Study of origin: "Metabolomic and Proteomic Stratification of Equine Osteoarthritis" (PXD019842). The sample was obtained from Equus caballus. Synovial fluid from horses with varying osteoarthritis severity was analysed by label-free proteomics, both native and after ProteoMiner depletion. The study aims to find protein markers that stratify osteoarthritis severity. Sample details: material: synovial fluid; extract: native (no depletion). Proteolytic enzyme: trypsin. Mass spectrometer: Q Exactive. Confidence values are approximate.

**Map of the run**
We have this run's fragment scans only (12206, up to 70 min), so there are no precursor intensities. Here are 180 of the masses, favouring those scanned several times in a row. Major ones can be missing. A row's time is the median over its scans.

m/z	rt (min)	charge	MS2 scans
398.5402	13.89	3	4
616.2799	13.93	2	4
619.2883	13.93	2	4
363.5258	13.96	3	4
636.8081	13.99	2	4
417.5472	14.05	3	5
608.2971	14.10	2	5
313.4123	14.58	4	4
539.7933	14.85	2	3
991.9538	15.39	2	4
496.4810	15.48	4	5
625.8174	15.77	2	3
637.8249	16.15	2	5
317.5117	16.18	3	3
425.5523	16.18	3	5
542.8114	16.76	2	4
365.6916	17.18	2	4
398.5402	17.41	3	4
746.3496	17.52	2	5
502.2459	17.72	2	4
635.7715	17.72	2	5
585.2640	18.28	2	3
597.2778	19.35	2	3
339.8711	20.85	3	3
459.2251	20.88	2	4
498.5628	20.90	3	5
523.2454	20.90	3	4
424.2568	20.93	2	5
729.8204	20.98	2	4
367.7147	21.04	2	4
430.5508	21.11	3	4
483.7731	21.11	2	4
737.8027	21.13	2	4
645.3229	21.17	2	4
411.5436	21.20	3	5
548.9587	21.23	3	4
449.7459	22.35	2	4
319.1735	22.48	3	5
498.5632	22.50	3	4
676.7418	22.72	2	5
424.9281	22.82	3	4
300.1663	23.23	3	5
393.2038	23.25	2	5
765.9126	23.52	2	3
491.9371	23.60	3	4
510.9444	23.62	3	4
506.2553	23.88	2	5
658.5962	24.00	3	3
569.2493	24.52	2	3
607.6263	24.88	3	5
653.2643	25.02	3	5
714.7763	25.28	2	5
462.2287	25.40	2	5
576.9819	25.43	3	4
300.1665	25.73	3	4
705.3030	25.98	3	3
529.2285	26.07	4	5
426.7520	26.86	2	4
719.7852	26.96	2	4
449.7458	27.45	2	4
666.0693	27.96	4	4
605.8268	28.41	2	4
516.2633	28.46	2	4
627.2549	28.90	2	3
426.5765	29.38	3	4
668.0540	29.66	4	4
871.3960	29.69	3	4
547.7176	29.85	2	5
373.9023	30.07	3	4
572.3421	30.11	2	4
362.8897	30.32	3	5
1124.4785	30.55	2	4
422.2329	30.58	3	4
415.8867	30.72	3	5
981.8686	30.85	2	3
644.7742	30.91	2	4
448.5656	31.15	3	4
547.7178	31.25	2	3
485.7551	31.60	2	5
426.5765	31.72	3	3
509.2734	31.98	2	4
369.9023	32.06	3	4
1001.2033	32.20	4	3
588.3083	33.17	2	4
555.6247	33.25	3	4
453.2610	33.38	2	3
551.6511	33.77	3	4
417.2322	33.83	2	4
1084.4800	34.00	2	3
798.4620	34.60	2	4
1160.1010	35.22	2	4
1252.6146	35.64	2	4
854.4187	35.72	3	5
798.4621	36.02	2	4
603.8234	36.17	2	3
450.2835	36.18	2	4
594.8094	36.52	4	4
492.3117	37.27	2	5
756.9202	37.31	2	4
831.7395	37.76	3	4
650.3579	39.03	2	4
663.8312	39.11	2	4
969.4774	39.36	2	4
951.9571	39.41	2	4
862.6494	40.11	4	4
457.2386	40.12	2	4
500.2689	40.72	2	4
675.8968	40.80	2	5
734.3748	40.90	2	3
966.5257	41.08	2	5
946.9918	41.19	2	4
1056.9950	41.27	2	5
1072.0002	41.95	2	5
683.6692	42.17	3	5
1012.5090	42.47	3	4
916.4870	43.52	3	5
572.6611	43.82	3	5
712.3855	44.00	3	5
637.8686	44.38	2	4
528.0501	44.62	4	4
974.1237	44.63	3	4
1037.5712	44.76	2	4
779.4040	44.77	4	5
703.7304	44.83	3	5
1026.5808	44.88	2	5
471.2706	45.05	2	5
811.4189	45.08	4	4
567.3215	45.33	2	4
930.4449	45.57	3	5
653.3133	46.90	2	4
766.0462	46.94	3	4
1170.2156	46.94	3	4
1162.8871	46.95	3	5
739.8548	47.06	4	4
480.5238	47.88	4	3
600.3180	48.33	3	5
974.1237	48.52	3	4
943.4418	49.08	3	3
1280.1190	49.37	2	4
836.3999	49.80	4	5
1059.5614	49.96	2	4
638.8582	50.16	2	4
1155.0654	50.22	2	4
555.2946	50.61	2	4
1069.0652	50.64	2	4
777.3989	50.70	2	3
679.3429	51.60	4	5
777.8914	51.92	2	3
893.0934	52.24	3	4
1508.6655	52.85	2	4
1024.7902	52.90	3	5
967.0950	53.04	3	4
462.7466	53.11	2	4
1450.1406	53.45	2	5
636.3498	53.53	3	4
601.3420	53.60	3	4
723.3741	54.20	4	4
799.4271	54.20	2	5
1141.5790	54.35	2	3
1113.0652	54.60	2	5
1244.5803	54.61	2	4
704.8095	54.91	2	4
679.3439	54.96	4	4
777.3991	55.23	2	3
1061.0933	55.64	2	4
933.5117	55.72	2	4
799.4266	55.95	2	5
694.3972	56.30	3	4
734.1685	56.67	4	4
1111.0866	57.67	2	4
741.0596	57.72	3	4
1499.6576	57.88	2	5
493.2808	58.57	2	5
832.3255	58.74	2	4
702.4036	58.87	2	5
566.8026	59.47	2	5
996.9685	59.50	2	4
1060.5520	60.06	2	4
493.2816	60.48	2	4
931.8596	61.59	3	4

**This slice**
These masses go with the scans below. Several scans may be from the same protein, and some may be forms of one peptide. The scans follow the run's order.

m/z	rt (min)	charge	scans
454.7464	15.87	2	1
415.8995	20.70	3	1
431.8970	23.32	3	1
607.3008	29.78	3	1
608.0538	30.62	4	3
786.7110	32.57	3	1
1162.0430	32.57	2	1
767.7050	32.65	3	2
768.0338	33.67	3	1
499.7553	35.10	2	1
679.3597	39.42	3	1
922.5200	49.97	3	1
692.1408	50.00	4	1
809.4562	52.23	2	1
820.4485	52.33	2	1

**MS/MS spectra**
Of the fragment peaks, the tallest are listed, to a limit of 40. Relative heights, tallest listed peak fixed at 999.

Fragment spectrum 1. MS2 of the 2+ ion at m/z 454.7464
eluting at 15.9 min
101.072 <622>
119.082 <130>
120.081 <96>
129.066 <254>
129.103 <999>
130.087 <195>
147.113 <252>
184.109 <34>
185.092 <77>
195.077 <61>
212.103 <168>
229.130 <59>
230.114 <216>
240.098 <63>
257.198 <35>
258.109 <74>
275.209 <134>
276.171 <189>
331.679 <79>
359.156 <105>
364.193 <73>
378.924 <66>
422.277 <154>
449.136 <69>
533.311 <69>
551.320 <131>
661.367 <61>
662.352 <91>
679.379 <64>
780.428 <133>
Putative IDs:
  GATQEFKK (prob. 99%)
Source protein: Alpha-2-macroglobulin (A2M, F6RI47)
Peak labels: 101.07 [a(2)] | 120.08 [imm. F] | 129.07 [b(2)] | 129.10 [y(1)-H2O] | 130.09 [y(1)-NH3] | 147.11 [y(1)] | 212.10 [b(3)-H2O] | 230.11 [b(3)] | 240.10 [internal QE-H2O] | 257.20 [y(2)-H2O] | 258.11 [internal QE] | 275.21 [y(2)] | 276.17 [internal FK] | 331.68 [y(5)-NH3^2] | 359.16 [internal TQE] | 422.28 [y(3)] | 533.31 [y(4)-H2O] | 551.32 [y(4)] | 661.37 [y(5)-H2O] | 662.35 [y(5)-NH3] | 679.38 [y(5)] | 780.43 [y(6)]

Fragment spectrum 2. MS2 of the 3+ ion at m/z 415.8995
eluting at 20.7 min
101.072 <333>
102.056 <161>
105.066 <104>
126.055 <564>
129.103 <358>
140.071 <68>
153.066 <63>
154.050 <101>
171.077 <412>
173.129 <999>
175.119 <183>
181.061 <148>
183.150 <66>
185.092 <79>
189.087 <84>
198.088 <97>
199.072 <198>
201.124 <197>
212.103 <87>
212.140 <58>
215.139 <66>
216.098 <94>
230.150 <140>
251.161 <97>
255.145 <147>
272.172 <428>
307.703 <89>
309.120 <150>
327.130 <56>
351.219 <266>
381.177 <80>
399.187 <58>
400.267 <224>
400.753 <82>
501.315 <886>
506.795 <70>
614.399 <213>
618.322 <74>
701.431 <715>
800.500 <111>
Putative IDs: no peptide assigned

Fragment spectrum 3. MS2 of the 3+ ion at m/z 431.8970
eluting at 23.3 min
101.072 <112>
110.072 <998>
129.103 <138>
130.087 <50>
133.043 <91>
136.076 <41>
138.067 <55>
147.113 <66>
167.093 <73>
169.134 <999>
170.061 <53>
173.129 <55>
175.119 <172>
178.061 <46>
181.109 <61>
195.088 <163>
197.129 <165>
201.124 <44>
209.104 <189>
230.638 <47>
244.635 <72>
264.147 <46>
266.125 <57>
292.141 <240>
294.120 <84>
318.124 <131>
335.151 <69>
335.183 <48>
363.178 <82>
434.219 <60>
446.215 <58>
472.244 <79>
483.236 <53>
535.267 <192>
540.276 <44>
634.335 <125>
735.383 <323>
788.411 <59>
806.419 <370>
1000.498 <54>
Putative IDs:
  PVPGHATVTVC(cam)R (prob. 99%)
Source protein: Alpha-2-macroglobulin (A2M, F6RI47)
Peak labels: 110.07 [imm. H] | 133.04 [imm. C(cam)] | 167.09 [internal GH-CO] | 169.13 [a(2)] | 173.13 [internal TV-CO] | 175.12 [y(1)] | 181.11 [internal HA-CO] | 195.09 [internal GH] | 197.13 [b(2)] | 201.12 [internal TV] | 209.10 [internal HA] | 244.64 [b(5)^2] | 266.13 [internal GHA] | 292.14 [internal PGH] | 318.12 [y(2)-NH3] | 335.15 [y(2)] | 363.18 [internal PGHA] | 434.22 [y(3)] | 472.24 [y(8)^2] | 535.27 [y(4)] | 540.28 [y(10)-H2O^2] | 634.34 [y(5)] | 735.38 [y(6)] | 788.41 [y(7)-H2O] | 806.42 [y(7)] | 1000.50 [y(9)]

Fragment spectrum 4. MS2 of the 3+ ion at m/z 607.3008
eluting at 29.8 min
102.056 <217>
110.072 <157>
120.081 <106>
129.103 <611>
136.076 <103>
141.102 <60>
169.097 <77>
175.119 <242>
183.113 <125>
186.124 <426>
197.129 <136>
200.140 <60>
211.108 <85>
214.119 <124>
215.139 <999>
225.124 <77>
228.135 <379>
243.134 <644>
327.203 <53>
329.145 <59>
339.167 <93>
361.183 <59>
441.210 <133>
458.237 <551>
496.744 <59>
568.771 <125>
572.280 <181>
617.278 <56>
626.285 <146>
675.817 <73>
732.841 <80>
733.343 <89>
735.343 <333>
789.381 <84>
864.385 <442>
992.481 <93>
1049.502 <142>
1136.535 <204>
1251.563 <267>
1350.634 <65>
Putative IDs:
  LELNVDSGKEYNPGER (prob. 99%)
Source protein: C4a anaphylatoxin (LOC100059239, A0A9L0R7H5)
Peak labels: 102.06 [imm. E] | 136.08 [imm. Y] | 175.12 [y(1)] | 186.12 [internal GK] | 200.14 [internal LN-CO] | 214.12 [internal NV] | 215.14 [a(2)] | 225.12 [b(2)-H2O] | 228.14 [internal LN] | 243.13 [b(2)] | 327.20 [internal LNV] | 329.15 [internal NVD] | 361.18 [y(3)] | 441.21 [y(4)-NH3] | 458.24 [y(4)] | 496.74 [y(8)^2] | 568.77 [y(10)^2] | 572.28 [y(5)] | 617.28 [y(11)-H2O^2] | 626.29 [y(11)^2] | 675.82 [y(12)^2] | 732.84 [y(13)^2] | 733.34 [y(13)^2 iso1] | 735.34 [y(6)] | 789.38 [y(14)^2] | 864.39 [y(7)] | 992.48 [y(8)] | 1049.50 [y(9)] | 1136.54 [y(10)] | 1251.56 [y(11)] | 1350.63 [y(12)]

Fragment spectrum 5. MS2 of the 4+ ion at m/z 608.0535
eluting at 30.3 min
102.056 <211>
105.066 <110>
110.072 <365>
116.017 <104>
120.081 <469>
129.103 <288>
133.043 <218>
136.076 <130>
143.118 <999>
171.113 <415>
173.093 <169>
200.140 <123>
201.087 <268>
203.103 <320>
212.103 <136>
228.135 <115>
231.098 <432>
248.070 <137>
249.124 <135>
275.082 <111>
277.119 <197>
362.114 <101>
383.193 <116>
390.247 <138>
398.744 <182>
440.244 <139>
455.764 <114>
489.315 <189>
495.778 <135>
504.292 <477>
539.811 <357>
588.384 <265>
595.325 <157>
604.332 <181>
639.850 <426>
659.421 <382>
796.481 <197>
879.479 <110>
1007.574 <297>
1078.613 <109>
Putative IDs:
  AVTEFESC(cam)NLAEAPNHAVVSRK (prob. 99%)
Source protein: Transferrin (O97973)
Peak labels: 102.06 [imm. E] | 110.07 [imm. H] | 120.08 [imm. F] | 129.10 [y(1)-H2O] | 133.04 [imm. C(cam)] | 143.12 [a(2)] | 171.11 [b(2)] | 173.09 [internal AE-CO] | 200.14 [internal NL-CO] | 201.09 [internal AE] | 203.10 [internal TE-CO] | 212.10 [internal PN] | 228.14 [internal NL] | 231.10 [internal TE] | 248.07 [internal SC(cam)] | 249.12 [internal EF-CO] | 275.08 [internal C(cam)N] | 277.12 [internal EF] | 362.11 [internal SC(cam)N] | 383.19 [b(4)-H2O] | 390.25 [y(3)] | 398.74 [y(7)^2] | 455.76 [y(8)^2] | 489.32 [y(4)] | 495.78 [y(9)-NH3^2] | 504.29 [y(9)^2] | 539.81 [y(10)^2] | 588.38 [y(5)] | 595.33 [y(11)-H2O^2] | 604.33 [y(11)^2] | 639.85 [y(12)^2] | 659.42 [y(6)] | 796.48 [y(7)] | 1007.57 [y(9)] | 1078.61 [y(10)]

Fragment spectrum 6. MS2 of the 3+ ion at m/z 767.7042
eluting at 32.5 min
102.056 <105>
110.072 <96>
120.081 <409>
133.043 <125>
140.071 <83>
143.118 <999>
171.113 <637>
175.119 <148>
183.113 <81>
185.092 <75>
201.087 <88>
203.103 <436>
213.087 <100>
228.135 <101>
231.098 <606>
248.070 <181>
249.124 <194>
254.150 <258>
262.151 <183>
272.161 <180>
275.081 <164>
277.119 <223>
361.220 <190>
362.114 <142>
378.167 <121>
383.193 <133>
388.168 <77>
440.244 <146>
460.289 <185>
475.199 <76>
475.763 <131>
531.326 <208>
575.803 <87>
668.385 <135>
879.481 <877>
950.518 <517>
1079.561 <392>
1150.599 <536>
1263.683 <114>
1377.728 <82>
Against scan 5, this peptide measures about 128.09 Da lighter. The peaks in common include that scan's b(2). Shifted by that mass: that scan's y(3) to 262.15 (y(2) here), y(4) to 361.22 (y(3) here), y(5) to 460.29 (y(4) here), y(6) to 531.33 (y(5) here), y(7) to 668.39 (y(6) here).
Putative IDs:
  AVTEFESC(cam)NLAEAPNHAVVSR (prob. 99%)
Source protein: Transferrin (O97973)
Peak labels: 102.06 [imm. E] | 110.07 [imm. H] | 120.08 [imm. F] | 133.04 [imm. C(cam)] | 143.12 [a(2)] | 171.11 [b(2)] | 175.12 [y(1)] | 201.09 [internal AE] | 203.10 [internal TE-CO] | 213.09 [internal TE-H2O] | 228.14 [internal NL] | 231.10 [internal TE] | 248.07 [internal SC(cam)] | 249.12 [internal EF-CO] | 254.15 [b(3)-H2O] | 262.15 [y(2)] | 272.16 [b(3)] | 275.08 [internal C(cam)N] | 277.12 [internal EF] | 361.22 [y(3)] | 362.11 [internal SC(cam)N] | 378.17 [internal TEF] | 383.19 [b(4)-H2O] | 388.17 [internal C(cam)NL] | 440.24 [y(8)^2] | 460.29 [y(4)] | 475.20 [internal SC(cam)NL] | 475.76 [y(9)^2] | 531.33 [y(5)] | 575.80 [y(11)^2] | 668.39 [y(6)] | 879.48 [y(8)] | 950.52 [y(9)] | 1079.56 [y(10)] | 1150.60 [y(11)] | 1263.68 [y(12)] | 1377.73 [y(13)]

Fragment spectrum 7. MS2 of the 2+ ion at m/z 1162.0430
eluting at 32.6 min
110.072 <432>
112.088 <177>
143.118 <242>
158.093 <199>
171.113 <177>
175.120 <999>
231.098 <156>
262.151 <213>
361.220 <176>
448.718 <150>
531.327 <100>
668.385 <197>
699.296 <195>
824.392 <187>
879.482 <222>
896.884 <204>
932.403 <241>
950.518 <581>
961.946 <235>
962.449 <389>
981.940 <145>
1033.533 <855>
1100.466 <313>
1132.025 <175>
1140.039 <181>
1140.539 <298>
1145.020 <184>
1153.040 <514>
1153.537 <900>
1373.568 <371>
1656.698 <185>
Against scan 6, the neutral mass is about 21.98 Da heavier. Shared peaks include scan 6's b(2), y(1), y(2), y(3), y(5), y(6), y(8) and y(9).
Putative IDs:
  AVTEFESC(cam)NLAEAPNHAVVSR and a sodium ion in place of a proton (+21.982 Da), position not fixed by the fragments (prob. 90%)
Source protein: Transferrin (O97973)
Peak labels: 110.07 [imm. H] | 112.09 [imm. R-NH3] | 143.12 [a(2)] | 158.09 [y(1)-NH3] | 171.11 [b(2)] | 175.12 [y(1)] | 262.15 [y(2)] | 361.22 [y(3)] | 531.33 [y(5)] | 668.39 [y(6)] | 699.30 [b(6)] | 879.48 [y(8)] | 896.88 [b(16)^2] | 932.40 [b(17)^2] | 950.52 [y(9)] | 981.94 [b(18)^2] | 1153.04 [prec-H2O^2] | 1153.54 [prec-NH3^2] | 1373.57 [b(12)]

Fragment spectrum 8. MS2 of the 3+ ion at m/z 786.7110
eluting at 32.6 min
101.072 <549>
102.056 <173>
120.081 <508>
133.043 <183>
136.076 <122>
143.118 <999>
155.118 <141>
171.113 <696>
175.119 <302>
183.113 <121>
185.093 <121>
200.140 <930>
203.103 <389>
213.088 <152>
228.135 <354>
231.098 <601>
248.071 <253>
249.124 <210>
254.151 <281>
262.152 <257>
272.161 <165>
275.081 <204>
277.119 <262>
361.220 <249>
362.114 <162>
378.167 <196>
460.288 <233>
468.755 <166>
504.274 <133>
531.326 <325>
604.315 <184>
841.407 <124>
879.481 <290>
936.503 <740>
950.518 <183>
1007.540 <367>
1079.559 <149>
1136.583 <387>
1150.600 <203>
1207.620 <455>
Relative to scan 6, the neutral mass is about 57.02 Da heavier. The peaks in common include scan 6's b(2), b(3), y(1), y(2), y(3), y(4) and y(5). Shifted by that mass, divided by the ion's charge: scan 6's y(8) to 936.50, y(8)^2 to 468.76, y(9) to 1007.54, y(9)^2 to 504.27, y(10) to 1136.58.
Putative IDs:
  AVTEFESC(cam)NLAEAPNH(cam)AVVSR (prob. 70%)
Source protein: Transferrin (O97973), if the peptide is right
Peak labels: 102.06 [imm. E] | 120.08 [imm. F] | 133.04 [imm. C(cam)] | 143.12 [a(2)] | 171.11 [b(2)] | 175.12 [y(1)] | 200.14 [internal NL-CO] | 203.10 [internal TE-CO] | 213.09 [internal TE-H2O] | 228.14 [internal NL] | 231.10 [internal TE] | 248.07 [internal SC(cam)] | 249.12 [internal EF-CO] | 254.15 [b(3)-H2O] | 262.15 [y(2)] | 272.16 [b(3)] | 275.08 [internal C(cam)N] | 277.12 [internal EF] | 361.22 [y(3)] | 362.11 [internal SC(cam)N] | 378.17 [internal TEF] | 460.29 [y(4)] | 468.76 [y(8)^2] | 504.27 [y(9)^2] | 531.33 [y(5)] | 604.32 [y(11)^2] | 841.41 [y(15)^2] | 936.50 [y(8)] | 1007.54 [y(9)] | 1136.58 [y(10)] | 1207.62 [y(11)]

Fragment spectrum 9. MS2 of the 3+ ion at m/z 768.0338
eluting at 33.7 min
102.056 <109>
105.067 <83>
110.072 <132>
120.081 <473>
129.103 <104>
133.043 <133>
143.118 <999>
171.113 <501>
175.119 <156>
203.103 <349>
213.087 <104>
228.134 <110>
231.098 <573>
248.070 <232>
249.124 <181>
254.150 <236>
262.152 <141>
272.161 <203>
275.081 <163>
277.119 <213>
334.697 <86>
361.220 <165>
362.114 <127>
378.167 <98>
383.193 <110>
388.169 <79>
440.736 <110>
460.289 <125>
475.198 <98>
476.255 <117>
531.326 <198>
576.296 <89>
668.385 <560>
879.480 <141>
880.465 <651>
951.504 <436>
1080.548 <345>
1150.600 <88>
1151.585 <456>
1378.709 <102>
Against scan 6, this peptide measures about 0.99 Da heavier. The peaks in common include scan 6's b(2), b(3), y(1), y(2), y(3), y(4), y(5) and y(6). Shifted by that mass, divided by the ion's charge: scan 6's y(8) to 880.47, y(8)^2 to 440.74, y(9) to 951.50, y(9)^2 to 476.26, y(10) to 1080.55.
Putative IDs:
  AVTEFESC(cam)NLAEAPN(deam)HAVVSR (prob. 98%)
Source protein: Transferrin (O97973)
Peak labels: 102.06 [imm. E] | 110.07 [imm. H] | 120.08 [imm. F] | 133.04 [imm. C(cam)] | 143.12 [a(2)] | 171.11 [b(2)] | 175.12 [y(1)] | 203.10 [internal TE-CO] | 213.09 [internal PN(deam)] | 228.13 [internal NL] | 231.10 [internal TE] | 248.07 [internal SC(cam)] | 249.12 [internal EF-CO] | 254.15 [b(3)-H2O] | 262.15 [y(2)] | 272.16 [b(3)] | 275.08 [internal C(cam)N] | 277.12 [internal EF] | 334.70 [y(6)^2] | 361.22 [y(3)] | 362.11 [internal SC(cam)N] | 378.17 [internal TEF] | 383.19 [b(4)-H2O] | 388.17 [internal C(cam)NL] | 440.74 [y(8)^2] | 460.29 [y(4)] | 475.20 [internal SC(cam)NL] | 476.26 [y(9)^2] | 531.33 [y(5)] | 576.30 [y(11)^2] | 668.39 [y(6)] | 880.47 [y(8)] | 951.50 [y(9)] | 1080.55 [y(10)] | 1151.59 [y(11)] | 1378.71 [y(13)]

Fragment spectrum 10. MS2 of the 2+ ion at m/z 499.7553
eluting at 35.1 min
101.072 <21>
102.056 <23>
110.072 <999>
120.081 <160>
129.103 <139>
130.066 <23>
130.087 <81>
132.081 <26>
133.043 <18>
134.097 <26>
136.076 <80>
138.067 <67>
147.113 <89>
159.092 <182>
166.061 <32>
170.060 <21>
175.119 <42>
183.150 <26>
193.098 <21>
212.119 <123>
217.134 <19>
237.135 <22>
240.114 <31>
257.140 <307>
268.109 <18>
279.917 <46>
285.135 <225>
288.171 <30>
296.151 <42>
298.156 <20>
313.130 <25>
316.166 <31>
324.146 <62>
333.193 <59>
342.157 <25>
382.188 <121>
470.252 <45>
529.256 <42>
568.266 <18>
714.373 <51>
Putative IDs:
  HFPFHWK (prob. 98%)
Source protein: Histidine-rich glycoprotein (hrg, A0A915VF08)
Peak labels: 110.07 [imm. H] | 120.08 [imm. F] | 129.10 [y(1)-H2O] | 130.09 [y(1)-NH3] | 147.11 [y(1)] | 159.09 [imm. W] | 257.14 [a(2)] | 285.14 [b(2)] | 296.15 [internal HW-CO] | 316.17 [y(2)-NH3] | 324.15 [internal HW] | 333.19 [y(2)] | 382.19 [b(3)] | 470.25 [y(3)] | 529.26 [b(4)] | 568.27 [internal PFHW] | 714.37 [y(5)]

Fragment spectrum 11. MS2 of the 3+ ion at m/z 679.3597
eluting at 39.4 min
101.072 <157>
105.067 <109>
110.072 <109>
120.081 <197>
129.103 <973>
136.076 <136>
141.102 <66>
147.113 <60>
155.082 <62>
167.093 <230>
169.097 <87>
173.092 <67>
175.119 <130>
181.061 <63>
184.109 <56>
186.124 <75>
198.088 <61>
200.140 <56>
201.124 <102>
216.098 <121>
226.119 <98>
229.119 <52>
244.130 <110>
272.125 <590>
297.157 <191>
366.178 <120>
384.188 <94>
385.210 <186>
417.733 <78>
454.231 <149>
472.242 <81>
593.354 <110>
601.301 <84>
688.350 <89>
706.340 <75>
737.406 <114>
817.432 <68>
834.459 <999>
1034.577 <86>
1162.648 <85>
Putative IDs:
  (cam)-VDLSFSPAQSLPGSPAHLR (prob. 70%)
Source protein: Alpha-2-macroglobulin (A2M, F6RI47), if the peptide is right
Peak labels: 101.07 [imm. Q] | 110.07 [imm. H] | 120.08 [imm. F] | 129.10 [a(1)] | 141.10 [internal PA-CO] | 155.08 [internal PG] | 169.10 [internal PA] | 175.12 [y(1)] | 198.09 [internal QS-H2O] | 201.12 [internal LS] | 216.10 [internal QS] | 229.12 [internal DL] | 244.13 [a(2)] | 272.13 [b(2)] | 297.16 [internal PAQ] | 384.19 [internal SPAQ] | 385.21 [b(3)] | 417.73 [y(8)^2] | 454.23 [b(4)-H2O] | 472.24 [b(4)] | 593.35 [y(5)] | 601.30 [b(5)-H2O] | 706.34 [b(6)] | 737.41 [y(7)] | 817.43 [y(8)-NH3] | 834.46 [y(8)] | 1034.58 [y(10)]

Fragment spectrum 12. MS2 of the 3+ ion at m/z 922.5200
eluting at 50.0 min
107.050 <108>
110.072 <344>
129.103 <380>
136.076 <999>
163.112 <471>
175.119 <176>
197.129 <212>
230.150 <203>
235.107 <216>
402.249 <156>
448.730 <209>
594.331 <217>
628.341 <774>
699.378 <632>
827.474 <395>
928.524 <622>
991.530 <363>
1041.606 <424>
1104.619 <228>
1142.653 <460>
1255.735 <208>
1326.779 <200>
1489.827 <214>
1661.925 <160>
Putative IDs:
  ASAGLLGAHAAAITAYALTLTKAPENLR (prob. 90%)
Source protein: C4a anaphylatoxin (LOC100059239, A0A9L0R7H5)
Peak labels: 110.07 [imm. H] | 136.08 [imm. Y] | 175.12 [y(1)] | 230.15 [internal TK] | 235.11 [internal AY] | 402.25 [y(3)] | 594.33 [b(14)-H2O^2] | 628.34 [y(5)] | 699.38 [y(6)] | 827.47 [y(7)] | 928.52 [y(8)] | 991.53 [b(12)] | 1041.61 [y(9)] | 1104.62 [b(13)] | 1142.65 [y(10)] | 1255.74 [y(11)] | 1326.78 [y(12)] | 1489.83 [y(13)] | 1661.93 [y(15)]

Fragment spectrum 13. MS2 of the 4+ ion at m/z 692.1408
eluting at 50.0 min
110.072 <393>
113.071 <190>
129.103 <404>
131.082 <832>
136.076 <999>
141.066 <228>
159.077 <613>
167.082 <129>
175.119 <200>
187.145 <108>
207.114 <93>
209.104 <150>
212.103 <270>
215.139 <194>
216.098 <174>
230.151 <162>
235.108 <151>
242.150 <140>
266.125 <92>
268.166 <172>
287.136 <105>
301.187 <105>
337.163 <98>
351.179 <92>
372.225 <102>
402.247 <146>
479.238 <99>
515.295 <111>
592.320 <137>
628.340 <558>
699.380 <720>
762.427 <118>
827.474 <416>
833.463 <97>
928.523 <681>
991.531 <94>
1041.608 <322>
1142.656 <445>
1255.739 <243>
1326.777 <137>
The same neutral mass as scan 12, at another charge and at about the same time. Recurring here: that scan's y(5), y(6), y(7), y(8), y(9), y(10), y(11) and y(12).
Putative IDs:
  ASAGLLGAHAAAITAYALTLTKAPENLR (prob. 90%)
Source protein: C4a anaphylatoxin (LOC100059239, A0A9L0R7H5)
Peak labels: 110.07 [imm. H] | 131.08 [a(2)] | 136.08 [imm. Y] | 141.07 [b(2)-H2O] | 159.08 [b(2)] | 175.12 [y(1)] | 187.15 [internal IT-CO] | 207.11 [internal AY-CO] | 209.10 [internal AH] | 212.10 [b(3)-H2O] | 215.14 [internal IT] | 216.10 [internal SAG] | 230.15 [internal TK] | 235.11 [internal AY] | 242.15 [internal AGL] | 266.13 [internal GAH] | 287.14 [b(4)] | 301.19 [internal TKA] | 337.16 [internal GAHA] | 351.18 [internal AHAA] | 402.25 [y(3)] | 628.34 [y(5)] | 699.38 [y(6)] | 827.47 [y(7)] | 928.52 [y(8)] | 991.53 [b(12)] | 1041.61 [y(9)] | 1142.66 [y(10)] | 1255.74 [y(11)] | 1326.78 [y(12)]

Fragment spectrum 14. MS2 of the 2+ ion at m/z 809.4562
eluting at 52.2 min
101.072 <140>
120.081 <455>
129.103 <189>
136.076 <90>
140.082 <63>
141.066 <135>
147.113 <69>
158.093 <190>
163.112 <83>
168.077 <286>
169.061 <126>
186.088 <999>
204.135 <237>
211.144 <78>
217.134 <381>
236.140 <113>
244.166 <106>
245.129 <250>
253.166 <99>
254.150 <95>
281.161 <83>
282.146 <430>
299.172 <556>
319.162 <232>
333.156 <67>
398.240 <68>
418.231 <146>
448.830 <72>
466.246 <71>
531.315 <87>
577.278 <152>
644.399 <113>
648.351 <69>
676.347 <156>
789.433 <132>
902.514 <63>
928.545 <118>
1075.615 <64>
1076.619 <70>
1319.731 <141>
Putative IDs:
  QGIPFFGQVLLVDGK (prob. 99%)
Source protein: Alpha-2-macroglobulin (A2M, F6RI47)
Peak labels: 101.07 [a(1)] | 120.08 [imm. F] | 129.10 [y(1)-H2O] | 147.11 [y(1)] | 158.09 [a(2)] | 168.08 [b(2)-H2O] | 169.06 [b(2)-NH3] | 186.09 [b(2)] | 204.14 [y(2)] | 211.14 [internal IP] | 217.13 [internal PF-CO] | 245.13 [internal PF] | 281.16 [b(3)-H2O] | 282.15 [b(3)-NH3] | 299.17 [b(3)] | 319.16 [y(3)] | 333.16 [internal FGQ] | 398.24 [internal GQVL] | 418.23 [y(4)] | 531.32 [y(5)] | 577.28 [internal PFFGQ] | 644.40 [y(6)] | 676.35 [internal PFFGQV] | 928.55 [y(9)] | 1075.62 [y(10)] | 1076.62 [y(10) iso1] | 1319.73 [y(12)]

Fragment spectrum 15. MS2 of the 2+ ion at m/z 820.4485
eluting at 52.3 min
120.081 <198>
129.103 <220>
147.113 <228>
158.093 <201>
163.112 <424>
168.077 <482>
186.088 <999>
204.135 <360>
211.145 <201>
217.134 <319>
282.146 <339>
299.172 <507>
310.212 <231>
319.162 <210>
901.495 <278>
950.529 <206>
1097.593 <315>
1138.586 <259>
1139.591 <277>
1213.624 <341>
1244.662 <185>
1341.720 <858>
Against scan 14, this peptide measures about 21.98 Da heavier. Shared peaks include scan 14's b(2), b(3), y(1) and y(2). Shifted by that mass: scan 14's y(9) to 950.53, y(10) to 1097.59, y(12) to 1341.72.
Putative IDs:
  QGIPFFGQVLLVDGK, carrying a sodium ion in place of a proton (+21.982 Da) at an undetermined site (prob. 90%)
Source protein: Alpha-2-macroglobulin (A2M, F6RI47)
Peak labels: 120.08 [imm. F] | 129.10 [y(1)-H2O] | 147.11 [y(1)] | 158.09 [a(2)] | 168.08 [b(2)-H2O] | 186.09 [b(2)] | 204.14 [y(2)] | 211.15 [internal IP] | 282.15 [b(3)-NH3] | 299.17 [b(3)] | 950.53 [y(9)] | 1097.59 [y(10)] | 1244.66 [y(11)] | 1341.72 [y(12)]

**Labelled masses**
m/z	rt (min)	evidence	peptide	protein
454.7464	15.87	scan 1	GATQEFKK	A2M
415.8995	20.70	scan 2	no label	-
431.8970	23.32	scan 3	PVPGHATVTVC(cam)R	A2M
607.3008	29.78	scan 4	LELNVDSGKEYNPGER	C4a anaphylatoxin (A0A9L0R7H5)
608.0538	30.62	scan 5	AVTEFESC(cam)NLAEAPNHAVVSRK	Transferrin (O97973)
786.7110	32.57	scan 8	AVTEFESC(cam)NLAEAPNH(cam)AVVSR (uncertain)	Transferrin (O97973), if the peptide is right
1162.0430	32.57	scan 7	AVTEFESC(cam)NLAEAPNHAVVSR, carrying a sodium ion in place of a proton (+21.982 Da) at an undetermined site	Transferrin (O97973)
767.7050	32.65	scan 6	AVTEFESC(cam)NLAEAPNHAVVSR	Transferrin (O97973)
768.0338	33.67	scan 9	AVTEFESC(cam)NLAEAPN(deam)HAVVSR	Transferrin (O97973)
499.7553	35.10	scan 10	HFPFHWK	hrg
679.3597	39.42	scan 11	(cam)-VDLSFSPAQSLPGSPAHLR (uncertain)	A2M, if the peptide is right
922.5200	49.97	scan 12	ASAGLLGAHAAAITAYALTLTKAPENLR	C4a anaphylatoxin (A0A9L0R7H5)
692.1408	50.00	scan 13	ASAGLLGAHAAAITAYALTLTKAPENLR	C4a anaphylatoxin (A0A9L0R7H5)
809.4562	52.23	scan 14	QGIPFFGQVLLVDGK	A2M
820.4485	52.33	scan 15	QGIPFFGQVLLVDGK plus a sodium ion in place of a proton (+21.982 Da), site not determined	A2M

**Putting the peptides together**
- Scans 1, 3, 14 and 15: 3 peptides of Alpha-2-macroglobulin (A2M, F6RI47). These scans cover residues 109-116, 259-270 and 361-375 of its 1476 residues. Scan 11 may belong here too.
- Scans 4, 12 and 13: 2 peptides of C4a anaphylatoxin (LOC100059239, A0A9L0R7H5). These scans cover residues 571-586 and 1183-1210 of its 1744 residues.
- Scans 5, 6, 7 and 9: 2 peptides of Transferrin (O97973). These scans cover residues 26-47 of its 61 residues. Scan 8 may belong here too.